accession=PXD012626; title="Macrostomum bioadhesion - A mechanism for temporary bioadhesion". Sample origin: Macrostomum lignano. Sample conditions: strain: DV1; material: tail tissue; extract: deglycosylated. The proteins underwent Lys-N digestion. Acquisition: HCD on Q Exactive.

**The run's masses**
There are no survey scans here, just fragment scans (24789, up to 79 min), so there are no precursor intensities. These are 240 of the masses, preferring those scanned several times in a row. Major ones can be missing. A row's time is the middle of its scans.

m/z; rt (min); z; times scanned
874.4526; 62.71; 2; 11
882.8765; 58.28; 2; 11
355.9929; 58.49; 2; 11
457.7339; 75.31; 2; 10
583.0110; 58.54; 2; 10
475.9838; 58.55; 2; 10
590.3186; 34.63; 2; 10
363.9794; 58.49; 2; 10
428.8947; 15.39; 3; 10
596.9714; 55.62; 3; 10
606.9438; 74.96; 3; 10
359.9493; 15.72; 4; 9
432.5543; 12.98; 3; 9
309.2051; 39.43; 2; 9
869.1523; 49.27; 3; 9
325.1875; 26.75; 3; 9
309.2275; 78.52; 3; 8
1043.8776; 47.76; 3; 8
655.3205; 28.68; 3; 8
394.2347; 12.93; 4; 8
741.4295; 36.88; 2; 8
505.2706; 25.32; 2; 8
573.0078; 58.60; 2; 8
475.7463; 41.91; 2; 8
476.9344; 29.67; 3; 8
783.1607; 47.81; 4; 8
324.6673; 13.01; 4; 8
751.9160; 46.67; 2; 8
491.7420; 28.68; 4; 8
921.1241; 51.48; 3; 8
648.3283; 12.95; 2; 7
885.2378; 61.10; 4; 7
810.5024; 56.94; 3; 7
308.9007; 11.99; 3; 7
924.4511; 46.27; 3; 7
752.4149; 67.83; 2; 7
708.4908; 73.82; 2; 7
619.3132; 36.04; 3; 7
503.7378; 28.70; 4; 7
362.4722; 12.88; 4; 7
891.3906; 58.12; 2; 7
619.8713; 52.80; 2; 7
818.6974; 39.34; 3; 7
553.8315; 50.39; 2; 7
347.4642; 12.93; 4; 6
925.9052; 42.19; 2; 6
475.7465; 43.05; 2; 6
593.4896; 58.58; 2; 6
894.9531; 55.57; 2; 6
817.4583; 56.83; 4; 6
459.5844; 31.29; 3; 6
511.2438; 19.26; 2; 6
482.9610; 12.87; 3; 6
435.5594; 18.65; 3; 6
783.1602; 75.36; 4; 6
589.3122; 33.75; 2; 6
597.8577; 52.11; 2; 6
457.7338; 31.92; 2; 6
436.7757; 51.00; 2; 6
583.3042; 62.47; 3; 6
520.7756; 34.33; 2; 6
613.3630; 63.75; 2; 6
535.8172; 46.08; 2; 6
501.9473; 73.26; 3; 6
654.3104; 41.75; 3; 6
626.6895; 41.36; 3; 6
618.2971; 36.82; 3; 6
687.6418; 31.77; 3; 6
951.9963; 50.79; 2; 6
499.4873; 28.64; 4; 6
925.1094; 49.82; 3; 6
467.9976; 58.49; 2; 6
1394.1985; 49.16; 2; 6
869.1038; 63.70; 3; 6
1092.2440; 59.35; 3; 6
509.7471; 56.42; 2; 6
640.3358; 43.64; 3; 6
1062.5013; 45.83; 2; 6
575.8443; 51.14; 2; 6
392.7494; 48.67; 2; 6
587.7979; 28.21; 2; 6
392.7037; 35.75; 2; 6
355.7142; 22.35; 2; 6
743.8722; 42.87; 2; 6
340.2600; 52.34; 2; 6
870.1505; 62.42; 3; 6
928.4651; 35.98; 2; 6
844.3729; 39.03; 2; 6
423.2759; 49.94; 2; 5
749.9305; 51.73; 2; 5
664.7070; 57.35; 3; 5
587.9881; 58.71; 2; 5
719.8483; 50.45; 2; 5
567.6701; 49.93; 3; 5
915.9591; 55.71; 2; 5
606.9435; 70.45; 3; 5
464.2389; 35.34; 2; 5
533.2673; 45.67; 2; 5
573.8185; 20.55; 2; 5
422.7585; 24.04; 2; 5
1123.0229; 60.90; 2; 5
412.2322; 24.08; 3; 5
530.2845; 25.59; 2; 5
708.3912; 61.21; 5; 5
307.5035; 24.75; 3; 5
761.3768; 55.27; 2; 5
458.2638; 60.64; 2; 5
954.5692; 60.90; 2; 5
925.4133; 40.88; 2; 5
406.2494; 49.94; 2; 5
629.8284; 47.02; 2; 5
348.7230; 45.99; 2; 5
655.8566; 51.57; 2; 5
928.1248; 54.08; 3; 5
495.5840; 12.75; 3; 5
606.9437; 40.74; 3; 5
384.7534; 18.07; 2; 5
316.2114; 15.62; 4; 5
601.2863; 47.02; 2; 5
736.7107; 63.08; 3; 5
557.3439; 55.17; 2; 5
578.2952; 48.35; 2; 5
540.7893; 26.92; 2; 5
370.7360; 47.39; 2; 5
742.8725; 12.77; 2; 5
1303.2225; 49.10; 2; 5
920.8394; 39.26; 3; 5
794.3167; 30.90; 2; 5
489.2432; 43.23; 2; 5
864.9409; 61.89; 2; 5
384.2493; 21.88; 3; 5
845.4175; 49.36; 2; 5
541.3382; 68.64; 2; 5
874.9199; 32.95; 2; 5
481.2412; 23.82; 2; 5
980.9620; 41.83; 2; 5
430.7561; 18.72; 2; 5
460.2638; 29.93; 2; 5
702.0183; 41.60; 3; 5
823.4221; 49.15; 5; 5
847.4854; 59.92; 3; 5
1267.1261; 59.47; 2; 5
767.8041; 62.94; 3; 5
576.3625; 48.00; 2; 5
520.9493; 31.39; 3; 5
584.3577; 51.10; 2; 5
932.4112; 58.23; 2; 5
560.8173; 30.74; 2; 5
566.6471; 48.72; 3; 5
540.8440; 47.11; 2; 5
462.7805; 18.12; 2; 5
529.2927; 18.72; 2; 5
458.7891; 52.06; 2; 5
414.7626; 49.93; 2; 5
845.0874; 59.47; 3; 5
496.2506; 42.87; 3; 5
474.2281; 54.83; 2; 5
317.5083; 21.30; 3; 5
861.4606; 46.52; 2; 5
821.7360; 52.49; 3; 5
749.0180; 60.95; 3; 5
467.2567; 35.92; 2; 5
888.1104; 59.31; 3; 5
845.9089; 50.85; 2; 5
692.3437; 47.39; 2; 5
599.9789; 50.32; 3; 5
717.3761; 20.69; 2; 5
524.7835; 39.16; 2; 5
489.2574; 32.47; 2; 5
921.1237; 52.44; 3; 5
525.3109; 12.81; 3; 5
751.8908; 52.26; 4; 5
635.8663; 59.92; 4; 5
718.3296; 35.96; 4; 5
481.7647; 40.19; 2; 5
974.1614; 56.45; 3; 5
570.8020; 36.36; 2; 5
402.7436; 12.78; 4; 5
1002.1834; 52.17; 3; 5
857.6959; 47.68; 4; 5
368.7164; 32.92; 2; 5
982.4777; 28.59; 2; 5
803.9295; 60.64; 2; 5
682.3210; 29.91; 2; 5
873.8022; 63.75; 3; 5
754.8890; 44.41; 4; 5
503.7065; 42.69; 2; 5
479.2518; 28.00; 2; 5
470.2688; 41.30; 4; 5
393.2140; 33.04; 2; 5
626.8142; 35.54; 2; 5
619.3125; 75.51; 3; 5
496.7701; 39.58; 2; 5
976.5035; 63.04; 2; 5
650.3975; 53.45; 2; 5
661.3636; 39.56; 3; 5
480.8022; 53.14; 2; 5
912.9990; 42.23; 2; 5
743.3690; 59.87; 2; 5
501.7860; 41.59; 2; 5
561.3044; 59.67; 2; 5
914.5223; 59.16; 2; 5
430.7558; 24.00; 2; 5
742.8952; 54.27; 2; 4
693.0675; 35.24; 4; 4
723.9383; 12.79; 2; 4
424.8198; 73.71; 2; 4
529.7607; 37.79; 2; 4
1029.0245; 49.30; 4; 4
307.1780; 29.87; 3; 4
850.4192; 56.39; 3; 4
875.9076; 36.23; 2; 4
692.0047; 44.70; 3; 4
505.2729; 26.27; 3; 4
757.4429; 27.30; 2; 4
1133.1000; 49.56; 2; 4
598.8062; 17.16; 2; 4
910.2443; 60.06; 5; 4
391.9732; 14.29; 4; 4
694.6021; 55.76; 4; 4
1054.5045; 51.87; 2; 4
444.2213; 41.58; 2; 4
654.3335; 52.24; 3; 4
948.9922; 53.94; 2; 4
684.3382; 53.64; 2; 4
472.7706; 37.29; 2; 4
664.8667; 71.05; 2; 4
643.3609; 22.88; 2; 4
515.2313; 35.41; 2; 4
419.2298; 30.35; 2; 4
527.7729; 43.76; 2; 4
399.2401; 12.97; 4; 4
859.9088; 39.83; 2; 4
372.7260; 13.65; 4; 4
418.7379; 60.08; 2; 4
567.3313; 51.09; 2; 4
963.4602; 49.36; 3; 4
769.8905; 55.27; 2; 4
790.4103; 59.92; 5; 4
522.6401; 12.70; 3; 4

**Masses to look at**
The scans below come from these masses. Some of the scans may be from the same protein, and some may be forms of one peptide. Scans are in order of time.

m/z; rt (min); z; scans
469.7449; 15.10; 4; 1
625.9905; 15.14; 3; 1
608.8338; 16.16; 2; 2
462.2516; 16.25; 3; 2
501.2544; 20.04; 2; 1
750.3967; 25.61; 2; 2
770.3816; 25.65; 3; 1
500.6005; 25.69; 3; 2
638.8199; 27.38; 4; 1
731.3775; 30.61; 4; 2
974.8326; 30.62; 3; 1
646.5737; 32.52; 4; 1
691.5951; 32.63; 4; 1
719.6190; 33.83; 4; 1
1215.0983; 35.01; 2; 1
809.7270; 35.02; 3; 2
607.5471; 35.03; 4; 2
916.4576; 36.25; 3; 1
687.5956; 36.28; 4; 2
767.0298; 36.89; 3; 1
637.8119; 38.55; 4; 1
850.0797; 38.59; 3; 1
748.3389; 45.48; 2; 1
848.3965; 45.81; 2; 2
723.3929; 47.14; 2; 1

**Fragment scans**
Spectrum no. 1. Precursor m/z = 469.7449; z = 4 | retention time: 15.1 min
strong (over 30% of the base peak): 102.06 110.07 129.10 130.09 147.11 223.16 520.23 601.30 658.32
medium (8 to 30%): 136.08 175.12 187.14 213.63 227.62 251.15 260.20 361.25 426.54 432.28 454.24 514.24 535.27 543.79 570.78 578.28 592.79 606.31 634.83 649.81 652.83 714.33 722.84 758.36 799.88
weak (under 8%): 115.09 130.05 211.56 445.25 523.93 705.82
Ion assignments:
| m/z | ion |
|---|---|
| 102.06 | immonium E |
| 129.10 | y1-H2O |
| 130.09 | y1-NH3 |
| 147.11 | y1 |
| 227.62 | b4-NH3 2+ |
| 260.20 | y2 |
| 361.25 | y3 |
| 432.28 | y4 |
| 454.24 | b4-NH3 |
| 535.27 | b10-NH3 2+ |
| 543.79 | b10 2+ |
| 592.79 | b11-NH3 2+ |
| 601.30 | b11 2+ |
| 649.81 | b12-NH3 2+ |
| 652.83 | y12 2+ |
| 658.32 | b12 2+ |
| 714.33 | b13-NH3 2+ |
| 722.84 | b13 2+ |
| 758.36 | b14 2+ |
| 799.88 | b15-H2O 2+ |
Assignment: KRGETSGRVDDNEATIK 0.99
Protein: adenylate kinase (A0A1I8GBT3)

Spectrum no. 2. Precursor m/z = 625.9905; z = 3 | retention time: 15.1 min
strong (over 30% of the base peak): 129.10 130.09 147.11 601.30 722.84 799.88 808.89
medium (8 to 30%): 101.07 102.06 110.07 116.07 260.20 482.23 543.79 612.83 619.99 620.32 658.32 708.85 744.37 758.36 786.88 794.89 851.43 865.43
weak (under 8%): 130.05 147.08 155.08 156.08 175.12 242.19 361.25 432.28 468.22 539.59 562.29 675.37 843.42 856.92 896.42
Same neutral mass as scan 1, in a different charge state and at about the same time. Recurring here: scan 1's b11 2+, b12 2+, b13 2+, b14 2+, y1, y2, y3 and y4.
Ion assignments:
| m/z | ion |
|---|---|
| 102.06 | immonium E |
| 129.10 | y1-H2O |
| 130.09 | y1-NH3 |
| 147.11 | y1 |
| 242.19 | y2-H2O |
| 260.20 | y2 |
| 361.25 | y3 |
| 432.28 | y4 |
| 543.79 | b10 2+ |
| 601.30 | b11 2+ |
| 619.99 | prec-H2O 3+ |
| 620.32 | prec-NH3 3+ |
| 658.32 | b12 2+ |
| 675.37 | y6 |
| 722.84 | b13 2+ |
| 758.36 | b14 2+ |
| 799.88 | b15-H2O 2+ |
| 808.89 | b15 2+ |
| 856.92 | b16-NH3 2+ |
| 865.43 | b16 2+ |
Assignment: KRGETSGRVDDNEATIK 0.90
Protein: adenylate kinase (A0A1I8GBT3)

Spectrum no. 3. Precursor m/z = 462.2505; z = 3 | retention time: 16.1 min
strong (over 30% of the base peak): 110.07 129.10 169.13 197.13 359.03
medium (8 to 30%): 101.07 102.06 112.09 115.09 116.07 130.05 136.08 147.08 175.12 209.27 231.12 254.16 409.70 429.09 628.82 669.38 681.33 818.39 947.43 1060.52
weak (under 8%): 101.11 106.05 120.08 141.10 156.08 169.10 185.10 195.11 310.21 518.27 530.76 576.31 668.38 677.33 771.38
Ion assignments:
| m/z | ion |
|---|---|
| 101.07 | immonium Q |
| 101.11 | a1 |
| 102.06 | immonium E |
| 106.05 | y1 |
| 110.07 | immonium H |
| 112.09 | immonium R-NH3 |
| 136.08 | immonium Y |
| 310.21 | internal PVI |
| 409.70 | y6 2+ |
| 518.27 | y4 |
| 530.76 | y8 2+ |
| 628.82 | y10 2+ |
| 681.33 | y5 |
| 818.39 | y6 |
| 947.43 | y7 |
| 1060.52 | y8 |
Assignment: KPVIEHYRQQS 0.99
Protein: adenylate kinase (A0A1I8GBT3)

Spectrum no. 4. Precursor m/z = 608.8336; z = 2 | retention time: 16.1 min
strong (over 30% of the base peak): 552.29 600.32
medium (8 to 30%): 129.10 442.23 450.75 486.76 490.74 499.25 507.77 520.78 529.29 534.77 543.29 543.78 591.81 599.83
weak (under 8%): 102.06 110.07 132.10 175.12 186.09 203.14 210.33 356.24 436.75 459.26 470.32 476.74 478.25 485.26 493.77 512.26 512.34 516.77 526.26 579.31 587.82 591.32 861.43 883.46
Ion assignments:
| m/z | ion |
|---|---|
| 102.06 | immonium E |
| 132.10 | y1 |
| 186.09 | internal NA |
| 203.14 | y2 |
| 356.24 | b3 |
| 442.23 | b7-NH3 2+ |
| 450.75 | b7 2+ |
| 499.25 | b8-NH3 2+ |
| 507.77 | b8 2+ |
| 512.34 | b4 |
| 534.77 | b9-NH3 2+ |
| 543.29 | b9 2+ |
| 599.83 | prec-H2O 2+ |
| 600.32 | prec-NH3 2+ |
| 861.43 | y7 |
| 883.46 | b7-NH3 |
Assignment: KARRQMENAL 0.90
Protein: Myosin heavy chain (BOX15_Mlig030327g1, A0A267EE99)

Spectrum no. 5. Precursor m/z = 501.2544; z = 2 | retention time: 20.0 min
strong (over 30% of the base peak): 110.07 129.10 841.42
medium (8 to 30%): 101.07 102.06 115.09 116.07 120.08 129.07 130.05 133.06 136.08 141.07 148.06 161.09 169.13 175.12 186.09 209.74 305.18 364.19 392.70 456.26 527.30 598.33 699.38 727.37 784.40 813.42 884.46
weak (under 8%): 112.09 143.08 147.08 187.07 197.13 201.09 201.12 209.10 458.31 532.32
Ion assignments:
| m/z | ion |
|---|---|
| 102.06 | immonium E |
| 112.09 | immonium R-NH3 |
| 143.08 | y2-H2O |
| 161.09 | y2 |
| 186.09 | internal GGA |
| 364.19 | b7 2+ |
| 392.70 | b8 2+ |
| 456.26 | b4 |
| 527.30 | b5 |
| 598.33 | b6 |
| 699.38 | a7 |
| 727.37 | b7 |
| 784.40 | b8 |
| 813.42 | a9 |
| 841.42 | b9 |
Assignment: ARLDAAEGGAA 0.99
Protein: Myosin heavy chain (BOX15_Mlig030327g1, A0A267EE99)

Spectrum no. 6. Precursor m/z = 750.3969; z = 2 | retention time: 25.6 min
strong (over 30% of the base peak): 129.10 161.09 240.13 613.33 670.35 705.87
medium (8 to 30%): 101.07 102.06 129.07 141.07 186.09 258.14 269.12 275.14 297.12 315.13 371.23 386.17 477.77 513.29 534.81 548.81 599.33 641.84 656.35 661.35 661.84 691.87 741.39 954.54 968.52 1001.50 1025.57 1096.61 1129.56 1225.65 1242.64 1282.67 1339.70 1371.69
Compared with scan 5, this peptide measures about 498.28 Da heavier. Shared peaks include that scan's y2. Moved by the same mass, divided by the ion's charge: scan 5's b4 to 954.54 (b8 here), b5 to 1025.57 (b9 here), b6 to 1096.61 (b10 here), b7 to 1225.65 (b11 here), b7 2+ to 613.33 (b11 2+ here).
Ion assignments:
| m/z | ion |
|---|---|
| 101.07 | immonium Q |
| 102.06 | immonium E |
| 129.07 | internal GA |
| 161.09 | y2 |
| 186.09 | internal GGA |
| 240.13 | b2-H2O |
| 258.14 | b2 |
| 275.14 | y4 |
| 315.13 | internal AEGG |
| 371.23 | b3 |
| 386.17 | y5-H2O |
| 477.77 | b8 2+ |
| 513.29 | b9 2+ |
| 548.81 | b10 2+ |
| 613.33 | b11 2+ |
| 641.84 | b12 2+ |
| 661.35 | b13-H2O 2+ |
| 661.84 | b13-NH3 2+ |
| 670.35 | b13 2+ |
| 705.87 | b14 2+ |
| 741.39 | prec-H2O 2+ |
| 954.54 | b8 |
| 1001.50 | y11 |
| 1025.57 | b9 |
| 1096.61 | b10 |
| 1129.56 | y12 |
| 1225.65 | b11 |
| 1242.64 | y13 |
| 1282.67 | b12 |
| 1339.70 | b13 |
| 1371.69 | y14 |
Assignment: KELQARLDAAEGGAA 0.99
Protein: Myosin heavy chain (BOX15_Mlig030327g1, A0A267EE99)

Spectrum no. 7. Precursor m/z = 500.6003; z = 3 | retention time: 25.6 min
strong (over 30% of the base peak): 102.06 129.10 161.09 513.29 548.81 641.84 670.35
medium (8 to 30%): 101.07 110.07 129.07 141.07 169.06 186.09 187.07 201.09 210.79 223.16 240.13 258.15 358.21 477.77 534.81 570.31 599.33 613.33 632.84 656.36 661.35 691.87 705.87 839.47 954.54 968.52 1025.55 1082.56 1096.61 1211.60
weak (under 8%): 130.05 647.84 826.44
Same neutral mass as scan 6, in a different charge state and at about the same time. Shared peaks include scan 6's b9 2+, b10, b10 2+, b11 2+, b12 2+, b13 2+, b14 2+ and y2.
Ion assignments:
| m/z | ion |
|---|---|
| 101.07 | immonium Q |
| 102.06 | immonium E |
| 129.07 | internal GA |
| 161.09 | y2 |
| 186.09 | internal GGA |
| 187.07 | internal DA |
| 201.09 | internal AE |
| 240.13 | b2-H2O |
| 258.15 | b2 |
| 477.77 | b8 2+ |
| 513.29 | b9 2+ |
| 548.81 | b10 2+ |
| 613.33 | b11 2+ |
| 632.84 | b12-H2O 2+ |
| 641.84 | b12 2+ |
| 661.35 | b13-H2O 2+ |
| 670.35 | b13 2+ |
| 705.87 | b14 2+ |
| 954.54 | b8 |
| 1096.61 | b10 |
Assignment: KELQARLDAAEGGAA 0.99
Protein: Myosin heavy chain (BOX15_Mlig030327g1, A0A267EE99)

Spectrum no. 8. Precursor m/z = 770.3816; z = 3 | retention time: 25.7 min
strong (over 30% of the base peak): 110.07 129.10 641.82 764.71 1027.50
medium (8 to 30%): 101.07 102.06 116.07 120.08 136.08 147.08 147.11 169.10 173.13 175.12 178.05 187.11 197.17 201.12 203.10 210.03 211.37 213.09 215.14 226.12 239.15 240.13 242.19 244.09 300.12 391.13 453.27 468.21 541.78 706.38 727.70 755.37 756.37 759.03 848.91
Ion assignments:
| m/z | ion |
|---|---|
| 101.07 | immonium Q |
| 102.06 | immonium E |
| 110.07 | immonium H |
| 147.08 | y1 |
| 239.15 | b2-NH3 |
| 541.78 | y8 2+ |
| 641.82 | y10 2+ |
| 756.37 | b13 2+ |
| 764.71 | prec-NH3 3+ |
| 848.91 | y14 2+ |
| 1027.50 | b9 |
Assignment: VRDLEGELDAEQRRHQETQ 0.90
Protein: Myosin heavy chain (BOX15_Mlig030327g1, A0A267EE99)

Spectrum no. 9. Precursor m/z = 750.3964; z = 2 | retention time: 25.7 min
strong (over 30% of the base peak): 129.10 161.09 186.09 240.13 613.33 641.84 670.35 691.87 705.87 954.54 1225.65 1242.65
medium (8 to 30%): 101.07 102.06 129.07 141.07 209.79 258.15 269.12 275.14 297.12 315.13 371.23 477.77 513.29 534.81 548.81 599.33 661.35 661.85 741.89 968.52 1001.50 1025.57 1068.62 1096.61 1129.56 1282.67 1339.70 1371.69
Same neutral mass as scan 7, at another charge and at about the same time. Recurring here: scan 7's b9 2+, b10, b10 2+, b11 2+, b12 2+, b13 2+, b14 2+ and y2.
Ion assignments:
| m/z | ion |
|---|---|
| 101.07 | immonium Q |
| 102.06 | immonium E |
| 129.07 | internal GA |
| 161.09 | y2 |
| 186.09 | internal GGA |
| 240.13 | b2-H2O |
| 258.15 | b2 |
| 275.14 | y4 |
| 315.13 | internal AEGG |
| 371.23 | b3 |
| 477.77 | b8 2+ |
| 513.29 | b9 2+ |
| 548.81 | b10 2+ |
| 613.33 | b11 2+ |
| 641.84 | b12 2+ |
| 661.35 | b13-H2O 2+ |
| 661.85 | b13-NH3 2+ |
| 670.35 | b13 2+ |
| 705.87 | b14 2+ |
| 954.54 | b8 |
| 1001.50 | y11 |
| 1025.57 | b9 |
| 1068.62 | a10 |
| 1096.61 | b10 |
| 1129.56 | y12 |
| 1225.65 | b11 |
| 1242.65 | y13 |
| 1282.67 | b12 |
| 1339.70 | b13 |
| 1371.69 | y14 |
Assignment: KELQARLDAAEGGAA 0.99
Protein: Myosin heavy chain (BOX15_Mlig030327g1, A0A267EE99)

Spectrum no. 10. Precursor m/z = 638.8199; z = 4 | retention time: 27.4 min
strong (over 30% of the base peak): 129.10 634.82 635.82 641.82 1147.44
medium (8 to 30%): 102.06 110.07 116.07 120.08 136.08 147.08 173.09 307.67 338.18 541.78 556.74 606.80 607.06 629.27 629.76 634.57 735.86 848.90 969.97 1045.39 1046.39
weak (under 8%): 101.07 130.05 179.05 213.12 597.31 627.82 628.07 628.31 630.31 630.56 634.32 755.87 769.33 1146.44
Relative to scan 8, this peptide measures about 243.13 Da heavier. The peaks in common include scan 8's y1, y8 2+, y10 2+ and y14 2+.
Ion assignments:
| m/z | ion |
|---|---|
| 101.07 | immonium Q |
| 102.06 | immonium E |
| 110.07 | immonium H |
| 130.05 | y1-NH3 |
| 147.08 | y1 |
| 307.67 | b5 2+ |
| 541.78 | y8 2+ |
| 597.31 | b5-NH3 |
| 634.32 | prec-H2O 4+ |
| 634.57 | prec-NH3 4+ |
| 634.82 | prec-NH3 4+ isotope |
| 635.82 | b11 2+ |
| 641.82 | y10 2+ |
| 735.86 | b13 2+ |
| 755.87 | y12 2+ |
| 848.90 | y14 2+ |
| 969.97 | y16 2+ |
Assignment: SRVRDLEGELDAEQRRHQETQ 0.90
Protein: Myosin heavy chain (BOX15_Mlig030327g1, A0A267EE99)

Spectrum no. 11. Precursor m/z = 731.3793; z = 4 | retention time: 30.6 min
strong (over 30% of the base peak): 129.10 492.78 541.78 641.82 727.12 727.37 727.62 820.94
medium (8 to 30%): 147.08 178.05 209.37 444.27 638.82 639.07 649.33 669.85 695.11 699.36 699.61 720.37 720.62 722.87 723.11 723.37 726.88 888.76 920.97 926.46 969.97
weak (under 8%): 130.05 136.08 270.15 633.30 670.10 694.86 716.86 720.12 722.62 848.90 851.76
Against scan 10, the neutral mass is about 370.24 Da heavier. Recurring here: scan 10's y1, y8 2+, y10 2+, y14 2+ and y16 2+. Shifted by that mass, divided by the ion's charge: that scan's b5 2+ to 492.78 (b8 2+ here), b11 2+ to 820.94 (b14 2+ here), b13 2+ to 920.97 (b16 2+ here).
Ion assignments:
| m/z | ion |
|---|---|
| 130.05 | y1-NH3 |
| 147.08 | y1 |
| 492.78 | b8 2+ |
| 541.78 | y8 2+ |
| 633.30 | y10-NH3 2+ |
| 638.82 | y21 4+ |
| 639.07 | y21 4+ isotope |
| 641.82 | y10 2+ |
| 726.88 | prec-H2O 4+ |
| 727.12 | prec-NH3 4+ |
| 727.37 | prec-NH3 4+ isotope |
| 727.62 | prec-NH3 4+ 2nd isotope |
| 820.94 | b14 2+ |
| 848.90 | y14 2+ |
| 920.97 | b16 2+ |
| 969.97 | y16 2+ |
Assignment: KLESRVRDLEGELDAEQRRHQETQ 0.60
Protein: Myosin heavy chain (BOX15_Mlig030327g1, A0A267EE99), if the peptide is right

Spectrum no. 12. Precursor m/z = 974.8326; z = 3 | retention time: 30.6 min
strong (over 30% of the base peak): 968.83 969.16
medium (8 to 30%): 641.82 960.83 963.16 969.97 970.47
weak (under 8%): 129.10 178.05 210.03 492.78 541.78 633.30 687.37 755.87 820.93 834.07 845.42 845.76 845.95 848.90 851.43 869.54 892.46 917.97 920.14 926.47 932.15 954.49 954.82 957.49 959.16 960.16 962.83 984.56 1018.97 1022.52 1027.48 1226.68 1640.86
Compared with scan 10, this peptide measures about 370.23 Da heavier. Recurring here: scan 10's y8 2+, y10 2+, y12 2+, y14 2+ and y16 2+. Moved by the same mass, divided by the ion's charge: scan 10's b5 2+ to 492.78 (b8 2+ here), b11 2+ to 820.93 (b14 2+ here).
Ion assignments:
| m/z | ion |
|---|---|
| 492.78 | b8 2+ |
| 541.78 | y8 2+ |
| 633.30 | y10-NH3 2+ |
| 641.82 | y10 2+ |
| 755.87 | y12 2+ |
| 820.93 | b14 2+ |
| 848.90 | y14 2+ |
| 851.43 | y21 3+ |
| 869.54 | b7 |
| 954.49 | y7 |
| 968.83 | prec-H2O 3+ |
| 969.16 | prec-NH3 3+ |
| 969.97 | y16 2+ |
| 970.47 | y16 2+ isotope |
| 984.56 | b8 |
| 1018.97 | y17-NH3 2+ |
| 1027.48 | y17 2+ |
| 1226.68 | b10 |
| 1640.86 | b14 |
Assignment: KLESRVRDLEGELDAEQRRHQETQ 0.90
Protein: Myosin heavy chain (BOX15_Mlig030327g1, A0A267EE99)

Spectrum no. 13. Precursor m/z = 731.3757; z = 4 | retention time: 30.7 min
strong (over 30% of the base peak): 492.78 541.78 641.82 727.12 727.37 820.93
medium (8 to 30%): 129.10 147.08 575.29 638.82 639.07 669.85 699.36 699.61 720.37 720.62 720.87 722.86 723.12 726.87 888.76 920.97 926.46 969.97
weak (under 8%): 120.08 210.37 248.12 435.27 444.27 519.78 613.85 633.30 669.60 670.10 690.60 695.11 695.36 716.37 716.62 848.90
Same neutral mass as scan 12, in a different charge state and at about the same time. Recurring here: scan 12's b8 2+, b14 2+, y8 2+, y10 2+, y14 2+ and y16 2+.
Ion assignments:
| m/z | ion |
|---|---|
| 147.08 | y1 |
| 248.12 | y2 |
| 435.27 | b7 2+ |
| 492.78 | b8 2+ |
| 541.78 | y8 2+ |
| 613.85 | b10 2+ |
| 633.30 | y10-NH3 2+ |
| 638.82 | y21 4+ |
| 639.07 | y21 4+ isotope |
| 641.82 | y10 2+ |
| 726.87 | prec-H2O 4+ |
| 727.12 | prec-NH3 4+ |
| 727.37 | prec-NH3 4+ isotope |
| 820.93 | b14 2+ |
| 848.90 | y14 2+ |
| 920.97 | b16 2+ |
| 969.97 | y16 2+ |
Assignment: KLESRVRDLEGELDAEQRRHQETQ 0.90
Protein: Myosin heavy chain (BOX15_Mlig030327g1, A0A267EE99)

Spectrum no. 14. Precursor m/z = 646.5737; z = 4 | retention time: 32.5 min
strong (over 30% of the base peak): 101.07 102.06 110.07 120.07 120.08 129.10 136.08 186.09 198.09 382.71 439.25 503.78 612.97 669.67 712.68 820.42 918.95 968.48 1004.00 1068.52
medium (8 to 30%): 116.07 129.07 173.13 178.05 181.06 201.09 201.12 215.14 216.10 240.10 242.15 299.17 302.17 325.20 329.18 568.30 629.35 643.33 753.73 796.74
Ion assignments:
| m/z | ion |
|---|---|
| 101.07 | immonium Q |
| 102.06 | y1-H2O |
| 110.07 | immonium H |
| 120.07 | y1 |
| 173.13 | internal SL-CO |
| 198.09 | internal QS-H2O |
| 201.09 | internal AE |
| 201.12 | internal SL |
| 215.14 | y2-H2O |
| 216.10 | internal QS |
| 302.17 | y3-H2O |
| 325.20 | b5 2+ |
| 329.18 | internal QSL |
| 382.71 | b6 2+ |
| 439.25 | b7 2+ |
| 503.78 | b8 2+ |
| 568.30 | b9 2+ |
| 612.97 | b15 3+ |
| 669.67 | b17 3+ |
| 712.68 | b18 3+ |
| 918.95 | b15 2+ |
| 968.48 | b16 2+ |
| 1004.00 | b17 2+ |
| 1068.52 | b18 2+ |
Assignment: RKVQHDLEESEERAEVAEQSLT 0.90
Protein: Myosin heavy chain (BOX15_Mlig030327g1, A0A267EE99)

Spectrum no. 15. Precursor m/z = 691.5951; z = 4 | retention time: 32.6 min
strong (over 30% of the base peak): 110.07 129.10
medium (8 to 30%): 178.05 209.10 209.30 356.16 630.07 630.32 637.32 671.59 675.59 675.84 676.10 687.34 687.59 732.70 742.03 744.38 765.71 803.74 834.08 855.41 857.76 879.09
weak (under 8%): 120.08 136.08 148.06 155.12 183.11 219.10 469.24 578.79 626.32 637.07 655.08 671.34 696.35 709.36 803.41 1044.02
Ion assignments:
| m/z | ion |
|---|---|
| 110.07 | immonium H |
| 148.06 | y1 |
| 183.11 | b2-NH3 |
| 209.10 | internal HA |
| 219.10 | y2 |
| 356.16 | y3 |
| 469.24 | y4 |
| 675.59 | prec-CH4SO 4+ |
| 675.84 | prec-CH4SO 4+ isotope |
| 676.10 | prec-CH4SO 4+ 2nd isotope |
| 687.34 | prec-NH3 4+ |
| 687.59 | prec-NH3 4+ isotope |
| 696.35 | b18 3+ |
| 709.36 | y12 2+ |
| 742.03 | b19 3+ |
| 744.38 | y19 3+ |
| 765.71 | b20 3+ |
| 803.41 | b21 3+ |
| 803.74 | b21 3+ isotope |
| 855.41 | y22 3+ |
| 879.09 | y23 3+ |
| 1044.02 | b18 2+ |
Assignment: KAAM[Oxidation]DTQRLADEVRVEQEHALHAE 0.90
Protein: Myosin heavy chain (BOX15_Mlig030327g1, A0A267EE99)

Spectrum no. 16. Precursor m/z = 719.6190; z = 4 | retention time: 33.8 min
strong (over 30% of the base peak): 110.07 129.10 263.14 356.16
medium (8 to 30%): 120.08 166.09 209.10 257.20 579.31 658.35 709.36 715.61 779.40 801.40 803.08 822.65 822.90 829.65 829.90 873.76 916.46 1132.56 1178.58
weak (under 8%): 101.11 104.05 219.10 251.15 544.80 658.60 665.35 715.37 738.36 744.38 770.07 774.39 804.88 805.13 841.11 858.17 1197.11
Against scan 15, this peptide measures about 112.10 Da heavier. Recurring here: that scan's y2, y3, y12 2+ and y19 3+. Shifted by that mass, divided by the ion's charge: that scan's b20 3+ to 803.08 (b21 3+ here), y23 3+ to 916.46 (y24 3+ here).
Ion assignments:
| m/z | ion |
|---|---|
| 101.11 | a1 |
| 104.05 | immonium M |
| 110.07 | immonium H |
| 129.10 | b2 2+ |
| 209.10 | internal HA |
| 219.10 | y2 |
| 251.15 | internal LH |
| 257.20 | b2 |
| 356.16 | y3 |
| 665.35 | b12 2+ |
| 709.36 | y12 2+ |
| 715.37 | prec-NH3 4+ |
| 715.61 | prec-NH3 4+ isotope |
| 744.38 | y19 3+ |
| 779.40 | b14 2+ |
| 803.08 | b21 3+ |
| 873.76 | y23 3+ |
| 916.46 | y24 3+ |
Assignment: KKAAMDTQRLADEVRVEQEHALHAE 0.90
Protein: Myosin heavy chain (BOX15_Mlig030327g1, A0A267EE99)

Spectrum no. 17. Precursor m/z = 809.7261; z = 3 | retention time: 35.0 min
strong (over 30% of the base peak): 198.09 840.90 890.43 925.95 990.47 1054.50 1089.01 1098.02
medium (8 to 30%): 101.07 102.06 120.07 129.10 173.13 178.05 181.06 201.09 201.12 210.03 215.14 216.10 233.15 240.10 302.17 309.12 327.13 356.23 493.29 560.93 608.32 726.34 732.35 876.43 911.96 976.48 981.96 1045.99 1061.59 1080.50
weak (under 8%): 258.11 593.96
Against scan 14, this peptide measures about 156.11 Da lighter. The peaks in common include scan 14's y1. Shifted by that mass, divided by the ion's charge: scan 14's b15 2+ to 840.90 (b14 2+ here), b16 2+ to 890.43 (b15 2+ here), b17 2+ to 925.95 (b16 2+ here), b18 2+ to 990.47 (b17 2+ here).
Ion assignments:
| m/z | ion |
|---|---|
| 101.07 | immonium Q |
| 102.06 | y1-H2O |
| 120.07 | y1 |
| 173.13 | internal SL-CO |
| 198.09 | internal QS-H2O |
| 201.09 | internal AE |
| 201.12 | internal SL |
| 215.14 | y2-H2O |
| 216.10 | internal QS |
| 233.15 | y2 |
| 240.10 | internal EQ-H2O |
| 258.11 | internal EQ |
| 302.17 | y3-H2O |
| 356.23 | b3 |
| 493.29 | b4 |
| 608.32 | b5 |
| 732.35 | b12-NH3 2+ |
| 840.90 | b14 2+ |
| 876.43 | y8 |
| 890.43 | b15 2+ |
| 925.95 | b16 2+ |
| 981.96 | b17-NH3 2+ |
| 990.47 | b17 2+ |
| 1045.99 | b18-NH3 2+ |
| 1054.50 | b18 2+ |
| 1089.01 | b19-H2O 2+ |
| 1098.02 | b19 2+ |
Assignment: KVQHDLEESEERAEVAEQSLT 0.99
Protein: Myosin heavy chain (BOX15_Mlig030327g1, A0A267EE99)

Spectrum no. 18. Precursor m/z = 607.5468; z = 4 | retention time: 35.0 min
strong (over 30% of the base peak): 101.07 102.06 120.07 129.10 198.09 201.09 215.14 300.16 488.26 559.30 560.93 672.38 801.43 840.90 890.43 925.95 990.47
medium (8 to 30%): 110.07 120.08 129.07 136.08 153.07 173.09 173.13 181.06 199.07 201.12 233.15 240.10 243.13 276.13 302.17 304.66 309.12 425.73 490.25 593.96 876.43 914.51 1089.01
Same neutral mass as scan 17, at another charge and at about the same time. The peaks in common include that scan's b14 2+, b15 2+, b16 2+, b17 2+, y1, y2 and y8.
Ion assignments:
| m/z | ion |
|---|---|
| 101.07 | immonium Q |
| 102.06 | y1-H2O |
| 110.07 | immonium H |
| 120.07 | y1 |
| 173.09 | internal AE-CO |
| 173.13 | internal SL-CO |
| 201.09 | internal AE |
| 201.12 | internal SL |
| 215.14 | y2-H2O |
| 233.15 | y2 |
| 243.13 | internal LE |
| 300.16 | internal AEV |
| 302.17 | y3-H2O |
| 304.66 | b5 2+ |
| 425.73 | b7 2+ |
| 490.25 | b8 2+ |
| 560.93 | b14 3+ |
| 593.96 | b15 3+ |
| 840.90 | b14 2+ |
| 876.43 | y8 |
| 890.43 | b15 2+ |
| 925.95 | b16 2+ |
| 990.47 | b17 2+ |
| 1089.01 | b19-H2O 2+ |
Assignment: KVQHDLEESEERAEVAEQSLT 0.99
Protein: Myosin heavy chain (BOX15_Mlig030327g1, A0A267EE99)

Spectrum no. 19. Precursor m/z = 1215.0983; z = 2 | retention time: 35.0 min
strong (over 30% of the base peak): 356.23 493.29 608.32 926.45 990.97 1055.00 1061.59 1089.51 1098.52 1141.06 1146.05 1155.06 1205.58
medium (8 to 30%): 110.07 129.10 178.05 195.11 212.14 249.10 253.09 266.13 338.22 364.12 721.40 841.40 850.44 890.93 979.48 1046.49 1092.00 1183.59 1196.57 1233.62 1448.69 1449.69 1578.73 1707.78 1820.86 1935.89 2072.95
Ion assignments:
| m/z | ion |
|---|---|
| 110.07 | immonium H |
| 253.09 | internal HD |
| 266.13 | internal QH |
| 338.22 | b3-H2O |
| 356.23 | b3 |
| 493.29 | b4 |
| 608.32 | b5 |
| 721.40 | b6 |
| 850.44 | b7 |
| 979.48 | b8 |
| 1046.49 | b18-NH3 2+ |
| 1055.00 | b18 2+ |
| 1089.51 | b19-H2O 2+ |
| 1092.00 | y19-H2O 2+ |
| 1098.52 | b19 2+ |
| 1146.05 | b20-H2O 2+ |
| 1155.06 | b20 2+ |
| 1205.58 | prec-H2O 2+ |
| 1233.62 | y11 |
| 1449.69 | y13 |
| 1578.73 | y14 |
| 1707.78 | y15 |
| 1820.86 | y16 |
| 1935.89 | y17 |
| 2072.95 | y18 |
Assignment: KVQHDLEESEERAEVAEQ[Deamidated]SLT picked at isotope +1 0.90
Protein: Myosin heavy chain (BOX15_Mlig030327g1, A0A267EE99)

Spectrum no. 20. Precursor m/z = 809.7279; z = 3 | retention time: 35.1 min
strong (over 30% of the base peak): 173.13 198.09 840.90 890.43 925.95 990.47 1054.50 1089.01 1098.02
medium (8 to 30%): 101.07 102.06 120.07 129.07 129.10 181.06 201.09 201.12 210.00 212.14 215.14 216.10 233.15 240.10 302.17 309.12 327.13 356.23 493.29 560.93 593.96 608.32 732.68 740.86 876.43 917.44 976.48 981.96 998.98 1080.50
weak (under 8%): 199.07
Same neutral mass as scan 18, in a different charge state and at about the same time. The peaks in common include that scan's b14 2+, b15 2+, b16 2+, b17 2+, y1, y2 and y8.
Ion assignments:
| m/z | ion |
|---|---|
| 101.07 | immonium Q |
| 102.06 | y1-H2O |
| 120.07 | y1 |
| 173.13 | internal SL-CO |
| 198.09 | internal QS-H2O |
| 201.09 | internal AE |
| 201.12 | internal SL |
| 215.14 | y2-H2O |
| 216.10 | internal QS |
| 233.15 | y2 |
| 302.17 | y3-H2O |
| 356.23 | b3 |
| 493.29 | b4 |
| 608.32 | b5 |
| 740.86 | b12 2+ |
| 840.90 | b14 2+ |
| 876.43 | y8 |
| 890.43 | b15 2+ |
| 917.44 | b16-NH3 2+ |
| 925.95 | b16 2+ |
| 981.96 | b17-NH3 2+ |
| 990.47 | b17 2+ |
| 1054.50 | b18 2+ |
| 1089.01 | b19-H2O 2+ |
| 1098.02 | b19 2+ |
Assignment: KVQHDLEESEERAEVAEQSLT 0.99
Protein: Myosin heavy chain (BOX15_Mlig030327g1, A0A267EE99)

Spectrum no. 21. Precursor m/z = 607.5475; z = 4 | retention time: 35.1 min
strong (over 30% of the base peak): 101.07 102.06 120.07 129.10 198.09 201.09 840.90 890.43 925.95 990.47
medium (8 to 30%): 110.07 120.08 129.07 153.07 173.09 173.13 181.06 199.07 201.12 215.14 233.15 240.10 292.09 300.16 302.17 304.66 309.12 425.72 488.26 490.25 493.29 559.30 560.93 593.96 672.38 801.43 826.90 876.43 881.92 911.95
The same neutral mass as scan 20, at another charge and at about the same time. The peaks in common include scan 20's b4, b14 2+, b15 2+, b16 2+, b17 2+, y1, y2 and y8.
Ion assignments:
| m/z | ion |
|---|---|
| 101.07 | immonium Q |
| 102.06 | y1-H2O |
| 110.07 | immonium H |
| 120.07 | y1 |
| 173.09 | internal AE-CO |
| 173.13 | internal SL-CO |
| 201.09 | internal AE |
| 201.12 | internal SL |
| 215.14 | y2-H2O |
| 233.15 | y2 |
| 300.16 | internal AEV |
| 302.17 | y3-H2O |
| 304.66 | b5 2+ |
| 425.72 | b7 2+ |
| 490.25 | b8 2+ |
| 493.29 | b4 |
| 560.93 | b14 3+ |
| 593.96 | b15 3+ |
| 840.90 | b14 2+ |
| 876.43 | y8 |
| 881.92 | b15-NH3 2+ |
| 890.43 | b15 2+ |
| 925.95 | b16 2+ |
| 990.47 | b17 2+ |
Assignment: KVQHDLEESEERAEVAEQSLT 0.99
Protein: Myosin heavy chain (BOX15_Mlig030327g1, A0A267EE99)

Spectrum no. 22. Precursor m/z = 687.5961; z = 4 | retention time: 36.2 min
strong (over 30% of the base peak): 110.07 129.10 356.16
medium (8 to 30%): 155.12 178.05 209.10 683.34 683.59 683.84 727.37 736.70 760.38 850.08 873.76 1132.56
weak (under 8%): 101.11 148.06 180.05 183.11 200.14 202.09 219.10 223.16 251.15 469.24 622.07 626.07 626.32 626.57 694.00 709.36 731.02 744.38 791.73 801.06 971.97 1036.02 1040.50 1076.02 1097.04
Compared with scan 15, this peptide measures about 16.00 Da lighter. The peaks in common include scan 15's y1, y2, y3, y4, y12 2+ and y19 3+. Moved by the same mass, divided by the ion's charge: that scan's b18 2+ to 1036.02, b19 3+ to 736.70, b20 3+ to 760.38, y22 3+ to 850.08, y23 3+ to 873.76.
Ion assignments:
| m/z | ion |
|---|---|
| 101.11 | a1 |
| 110.07 | immonium H |
| 148.06 | y1 |
| 183.11 | b2-NH3 |
| 200.14 | b2 |
| 209.10 | internal HA |
| 219.10 | y2 |
| 223.16 | internal LH-CO |
| 251.15 | internal LH |
| 356.16 | y3 |
| 469.24 | y4 |
| 683.34 | prec-NH3 4+ |
| 683.59 | prec-NH3 4+ isotope |
| 683.84 | prec-NH3 4+ 2nd isotope |
| 709.36 | y12 2+ |
| 736.70 | b19 3+ |
| 744.38 | y19 3+ |
| 760.38 | b20 3+ |
| 850.08 | y22 3+ |
| 873.76 | y23 3+ |
| 1036.02 | b18 2+ |
Assignment: KAAMDTQRLADEVRVEQEHALHAE 0.90
Protein: Myosin heavy chain (BOX15_Mlig030327g1, A0A267EE99)

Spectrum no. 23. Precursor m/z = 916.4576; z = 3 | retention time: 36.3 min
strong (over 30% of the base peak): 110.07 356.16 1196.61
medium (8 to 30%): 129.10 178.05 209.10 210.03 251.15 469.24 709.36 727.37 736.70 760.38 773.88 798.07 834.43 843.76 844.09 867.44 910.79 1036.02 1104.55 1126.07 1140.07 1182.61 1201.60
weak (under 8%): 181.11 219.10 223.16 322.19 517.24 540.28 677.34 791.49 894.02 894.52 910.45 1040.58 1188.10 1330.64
Same neutral mass as scan 22, in a different charge state and at about the same time. The peaks in common include that scan's b18 2+, y2, y3, y4 and y12 2+.
Ion assignments:
| m/z | ion |
|---|---|
| 110.07 | immonium H |
| 181.11 | internal HA-CO |
| 209.10 | internal HA |
| 219.10 | y2 |
| 223.16 | internal LH-CO |
| 251.15 | internal LH |
| 322.19 | internal HAL |
| 356.16 | y3 |
| 469.24 | y4 |
| 517.24 | b5 |
| 540.28 | y5 |
| 677.34 | y6 |
| 709.36 | y12 2+ |
| 773.88 | y13 2+ |
| 834.43 | b15-NH3 2+ |
| 910.45 | prec-H2O 3+ |
| 910.79 | prec-NH3 3+ |
| 1036.02 | b18 2+ |
| 1104.55 | b19 2+ |
| 1140.07 | b20 2+ |
| 1188.10 | b21-NH3 2+ |
| 1196.61 | b21 2+ |
| 1201.60 | b11 |
| 1330.64 | b12 |
Assignment: KAAMDTQRLADEVRVEQEHALHAE 0.90
Protein: Myosin heavy chain (BOX15_Mlig030327g1, A0A267EE99)

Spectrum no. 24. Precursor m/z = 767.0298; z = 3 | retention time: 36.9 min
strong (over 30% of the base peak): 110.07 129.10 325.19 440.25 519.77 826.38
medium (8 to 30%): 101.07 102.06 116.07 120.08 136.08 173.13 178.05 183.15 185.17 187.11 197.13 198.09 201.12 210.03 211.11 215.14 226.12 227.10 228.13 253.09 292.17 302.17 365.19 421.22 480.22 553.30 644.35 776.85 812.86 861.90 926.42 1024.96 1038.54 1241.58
Against scan 17, the neutral mass is about 128.09 Da lighter. Shifted by that mass, divided by the ion's charge: scan 17's b3 to 228.13 (b2 here), b4 to 365.19 (b3 here), b5 to 480.22 (b4 here), b14 2+ to 776.85 (b13 2+ here), b15 2+ to 826.38 (b14 2+ here).
Ion assignments:
| m/z | ion |
|---|---|
| 101.07 | immonium Q |
| 102.06 | y1-H2O |
| 110.07 | immonium H |
| 211.11 | b2-NH3 |
| 215.14 | y2-H2O |
| 228.13 | b2 |
| 302.17 | y3-H2O |
| 365.19 | b3 |
| 480.22 | b4 |
| 776.85 | b13 2+ |
| 826.38 | b14 2+ |
| 861.90 | b15 2+ |
| 926.42 | b16 2+ |
| 1024.96 | b18-H2O 2+ |
Assignment: VQHDLEESEERAEVAEQSLT 0.90
Protein: Myosin heavy chain (BOX15_Mlig030327g1, A0A267EE99)

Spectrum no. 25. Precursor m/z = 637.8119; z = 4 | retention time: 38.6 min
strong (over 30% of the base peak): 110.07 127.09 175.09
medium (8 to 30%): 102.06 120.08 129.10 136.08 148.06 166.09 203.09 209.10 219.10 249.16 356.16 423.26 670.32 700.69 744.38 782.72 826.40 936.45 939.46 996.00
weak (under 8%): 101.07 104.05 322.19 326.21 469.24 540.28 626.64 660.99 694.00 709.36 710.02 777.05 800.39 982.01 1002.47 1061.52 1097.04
Compared with scan 23, the neutral mass is about 199.13 Da lighter. The peaks in common include that scan's y2, y3, y4, y5 and y12 2+. Moved by the same mass, divided by the ion's charge: that scan's b11 to 1002.47 (b9 here), b18 2+ to 936.45 (b16 2+ here), b21 2+ to 1097.04 (b19 2+ here).
Ion assignments:
| m/z | ion |
|---|---|
| 101.07 | immonium Q |
| 102.06 | immonium E |
| 104.05 | immonium M |
| 110.07 | immonium H |
| 148.06 | y1 |
| 175.09 | a2 |
| 203.09 | b2 |
| 209.10 | internal HA |
| 219.10 | y2 |
| 322.19 | internal HAL |
| 356.16 | y3 |
| 469.24 | y4 |
| 540.28 | y5 |
| 670.32 | b17 3+ |
| 694.00 | b18 3+ |
| 709.36 | y12 2+ |
| 744.38 | y19 3+ |
| 782.72 | y20 3+ |
| 826.40 | y21 3+ |
| 936.45 | b16 2+ |
| 1002.47 | b9 |
| 1097.04 | b19 2+ |
Assignment: AMDTQRLADEVRVEQEHALHAE 0.99
Protein: Myosin heavy chain (BOX15_Mlig030327g1, A0A267EE99)

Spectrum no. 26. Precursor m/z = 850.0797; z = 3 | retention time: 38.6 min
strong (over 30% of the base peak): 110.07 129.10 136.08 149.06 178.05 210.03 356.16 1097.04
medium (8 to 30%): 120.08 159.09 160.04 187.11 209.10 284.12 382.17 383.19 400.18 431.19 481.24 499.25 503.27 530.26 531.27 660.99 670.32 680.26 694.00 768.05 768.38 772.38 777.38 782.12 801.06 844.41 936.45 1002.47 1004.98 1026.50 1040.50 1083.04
The same neutral mass as scan 25, in a different charge state and at about the same time. The peaks in common include that scan's b9, b16 2+, b19 2+ and y3.
Ion assignments:
| m/z | ion |
|---|---|
| 110.07 | immonium H |
| 356.16 | y3 |
| 844.41 | prec-NH3 3+ |
| 936.45 | b16 2+ |
| 1002.47 | b9 |
| 1004.98 | b17 2+ |
| 1040.50 | b18 2+ |
| 1097.04 | b19 2+ |
Assignment: AMDTQRLADEVRVEQEHALHAE 0.60
Protein: Myosin heavy chain (BOX15_Mlig030327g1, A0A267EE99), if the peptide is right

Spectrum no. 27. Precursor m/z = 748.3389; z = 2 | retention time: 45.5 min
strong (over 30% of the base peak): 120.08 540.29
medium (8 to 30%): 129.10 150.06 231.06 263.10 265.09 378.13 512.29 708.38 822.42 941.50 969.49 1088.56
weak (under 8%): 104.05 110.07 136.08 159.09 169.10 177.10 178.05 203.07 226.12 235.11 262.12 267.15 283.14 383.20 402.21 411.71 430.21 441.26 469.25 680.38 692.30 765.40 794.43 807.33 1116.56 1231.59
Ion assignments:
| m/z | ion |
|---|---|
| 104.05 | immonium M |
| 120.08 | immonium F |
| 150.06 | y1 |
| 169.10 | internal AP |
| 203.07 | internal DD-CO |
| 226.12 | internal PAG |
| 231.06 | internal DD |
| 235.11 | internal FD-CO |
| 262.12 | internal GGF |
| 263.10 | internal FD |
| 265.09 | y2 |
| 283.14 | internal PAGG |
| 378.13 | internal FDD |
| 383.20 | b9 2+ |
| 411.71 | b10 2+ |
| 430.21 | internal PAGGF |
| 441.26 | a5 |
| 469.25 | b5 |
| 512.29 | a6 |
| 540.29 | b6 |
| 680.38 | a8 |
| 708.38 | b8 |
| 765.40 | b9 |
| 794.43 | a10 |
| 822.42 | b10 |
| 941.50 | a11 |
| 969.49 | b11 |
| 1088.56 | a12 |
| 1116.56 | b12 |
| 1231.59 | b13 |
Assignment: RGPSAAPAGGFFDDM 0.99
Protein: Myosin heavy chain (BOX15_Mlig030327g1, A0A267EE99)

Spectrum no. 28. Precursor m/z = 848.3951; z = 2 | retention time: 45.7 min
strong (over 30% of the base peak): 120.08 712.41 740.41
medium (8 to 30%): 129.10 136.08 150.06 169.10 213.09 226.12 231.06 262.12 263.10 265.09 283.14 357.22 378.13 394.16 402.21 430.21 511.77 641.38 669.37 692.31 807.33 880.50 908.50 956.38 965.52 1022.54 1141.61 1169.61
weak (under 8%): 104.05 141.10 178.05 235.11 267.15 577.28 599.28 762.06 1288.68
Compared with scan 27, the neutral mass is about 200.11 Da heavier. Shared peaks include scan 27's y1 and y2. Moved by the same mass: that scan's b5 to 669.37 (b7 here), b6 to 740.41 (b8 here), b8 to 908.50 (b10 here), b9 to 965.52 (b11 here), b10 to 1022.54 (b12 here).
Ion assignments:
| m/z | ion |
|---|---|
| 104.05 | immonium M |
| 120.08 | immonium F |
| 141.10 | internal AP-CO |
| 150.06 | y1 |
| 169.10 | internal AP |
| 226.12 | internal PAG |
| 231.06 | internal DD |
| 235.11 | internal FD-CO |
| 262.12 | internal GGF |
| 263.10 | internal FD |
| 265.09 | y2 |
| 283.14 | internal PAGG |
| 357.22 | b3 |
| 378.13 | internal FDD |
| 430.21 | internal PAGGF |
| 511.77 | b12 2+ |
| 577.28 | internal PAGGFF |
| 641.38 | a7 |
| 669.37 | b7 |
| 712.41 | a8 |
| 740.41 | b8 |
| 880.50 | a10 |
| 908.50 | b10 |
| 956.38 | y9 |
| 965.52 | b11 |
| 1022.54 | b12 |
| 1141.61 | a13 |
| 1169.61 | b13 |
Assignment: VTRGPSAAPAGGFFDDM 0.99
Protein: Myosin heavy chain (BOX15_Mlig030327g1, A0A267EE99)

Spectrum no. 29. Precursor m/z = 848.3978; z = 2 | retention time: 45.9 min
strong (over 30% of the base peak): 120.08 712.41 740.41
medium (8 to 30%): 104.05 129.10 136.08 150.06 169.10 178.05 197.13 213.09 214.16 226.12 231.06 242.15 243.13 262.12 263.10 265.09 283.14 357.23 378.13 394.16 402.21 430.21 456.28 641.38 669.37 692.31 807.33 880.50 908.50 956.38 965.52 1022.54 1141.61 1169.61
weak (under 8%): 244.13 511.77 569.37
The same precursor as scan 28 and at about the same time. The peaks in common include that scan's b10, b11, b12, b12 2+, b13, y1, y2 and y9.
Ion assignments:
| m/z | ion |
|---|---|
| 104.05 | immonium M |
| 120.08 | immonium F |
| 150.06 | y1 |
| 169.10 | internal AP |
| 226.12 | internal PAG |
| 231.06 | internal DD |
| 262.12 | internal GGF |
| 263.10 | internal FD |
| 265.09 | y2 |
| 283.14 | internal PAGG |
| 357.23 | b3 |
| 378.13 | internal FDD |
| 430.21 | internal PAGGF |
| 511.77 | b12 2+ |
| 641.38 | a7 |
| 669.37 | b7 |
| 712.41 | a8 |
| 740.41 | b8 |
| 880.50 | a10 |
| 908.50 | b10 |
| 956.38 | y9 |
| 965.52 | b11 |
| 1022.54 | b12 |
| 1141.61 | a13 |
| 1169.61 | b13 |
Assignment: VTRGPSAAPAGGFFDDM 0.99
Protein: Myosin heavy chain (BOX15_Mlig030327g1, A0A267EE99)

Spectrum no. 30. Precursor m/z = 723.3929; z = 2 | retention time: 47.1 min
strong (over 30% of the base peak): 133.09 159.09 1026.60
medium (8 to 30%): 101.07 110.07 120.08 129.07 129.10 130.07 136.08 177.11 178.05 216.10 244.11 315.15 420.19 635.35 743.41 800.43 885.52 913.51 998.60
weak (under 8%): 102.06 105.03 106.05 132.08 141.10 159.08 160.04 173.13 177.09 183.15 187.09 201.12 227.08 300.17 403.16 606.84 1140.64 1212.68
Ion assignments: none
Assignment: none found

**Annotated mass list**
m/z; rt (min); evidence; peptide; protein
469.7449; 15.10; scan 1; KRGETSGRVDDNEATIK; adenylate kinase (A0A1I8GBT3)
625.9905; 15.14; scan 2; KRGETSGRVDDNEATIK; adenylate kinase (A0A1I8GBT3)
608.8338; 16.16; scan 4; KARRQMENAL; Myosin heavy chain (A0A267EE99)
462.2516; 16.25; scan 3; KPVIEHYRQQS; adenylate kinase (A0A1I8GBT3)
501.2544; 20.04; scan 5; ARLDAAEGGAA; Myosin heavy chain (A0A267EE99)
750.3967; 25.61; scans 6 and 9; KELQARLDAAEGGAA; Myosin heavy chain (A0A267EE99)
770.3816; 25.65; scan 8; VRDLEGELDAEQRRHQETQ; Myosin heavy chain (A0A267EE99)
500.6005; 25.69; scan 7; KELQARLDAAEGGAA; Myosin heavy chain (A0A267EE99)
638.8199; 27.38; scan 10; SRVRDLEGELDAEQRRHQETQ; Myosin heavy chain (A0A267EE99)
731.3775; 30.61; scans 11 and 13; KLESRVRDLEGELDAEQRRHQETQ; Myosin heavy chain (A0A267EE99)
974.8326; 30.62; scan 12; KLESRVRDLEGELDAEQRRHQETQ; Myosin heavy chain (A0A267EE99)
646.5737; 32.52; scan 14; RKVQHDLEESEERAEVAEQSLT; Myosin heavy chain (A0A267EE99)
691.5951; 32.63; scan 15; KAAM[Oxidation]DTQRLADEVRVEQEHALHAE; Myosin heavy chain (A0A267EE99)
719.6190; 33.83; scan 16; KKAAMDTQRLADEVRVEQEHALHAE; Myosin heavy chain (A0A267EE99)
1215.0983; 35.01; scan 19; KVQHDLEESEERAEVAEQ[Deamidated]SLT picked at isotope +1; Myosin heavy chain (A0A267EE99)
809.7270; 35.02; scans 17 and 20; KVQHDLEESEERAEVAEQSLT; Myosin heavy chain (A0A267EE99)
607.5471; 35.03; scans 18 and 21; KVQHDLEESEERAEVAEQSLT; Myosin heavy chain (A0A267EE99)
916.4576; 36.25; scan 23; KAAMDTQRLADEVRVEQEHALHAE; Myosin heavy chain (A0A267EE99)
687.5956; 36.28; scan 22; KAAMDTQRLADEVRVEQEHALHAE; Myosin heavy chain (A0A267EE99)
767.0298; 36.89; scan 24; VQHDLEESEERAEVAEQSLT; Myosin heavy chain (A0A267EE99)
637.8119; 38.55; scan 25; AMDTQRLADEVRVEQEHALHAE; Myosin heavy chain (A0A267EE99)
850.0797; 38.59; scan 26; AMDTQRLADEVRVEQEHALHAE (uncertain); Myosin heavy chain (A0A267EE99), if the peptide is right
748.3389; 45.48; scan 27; RGPSAAPAGGFFDDM; Myosin heavy chain (A0A267EE99)
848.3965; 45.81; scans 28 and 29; VTRGPSAAPAGGFFDDM; Myosin heavy chain (A0A267EE99)
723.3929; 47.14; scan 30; not assigned; -

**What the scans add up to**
- Scans 1, 2 and 3: 2 peptides of adenylate kinase (A0A1I8GBT3). These scans cover residues 123-139 and 150-160 of its 187 residues.
- Scans 4, 5, 6, 7, 8, 9, 10, 12, 13, 14, 15, 16, 17, 18, 19, 20, 21, 22, 23, 24, 25, 27, 28 and 29: 14 peptides of Myosin heavy chain (BOX15_Mlig030327g1, A0A267EE99). These scans cover residues 1753-1802, 1811-1834, 1894-1915 and 1927-1943 of its 1943 residues. Scans 11 and 26 may belong here too.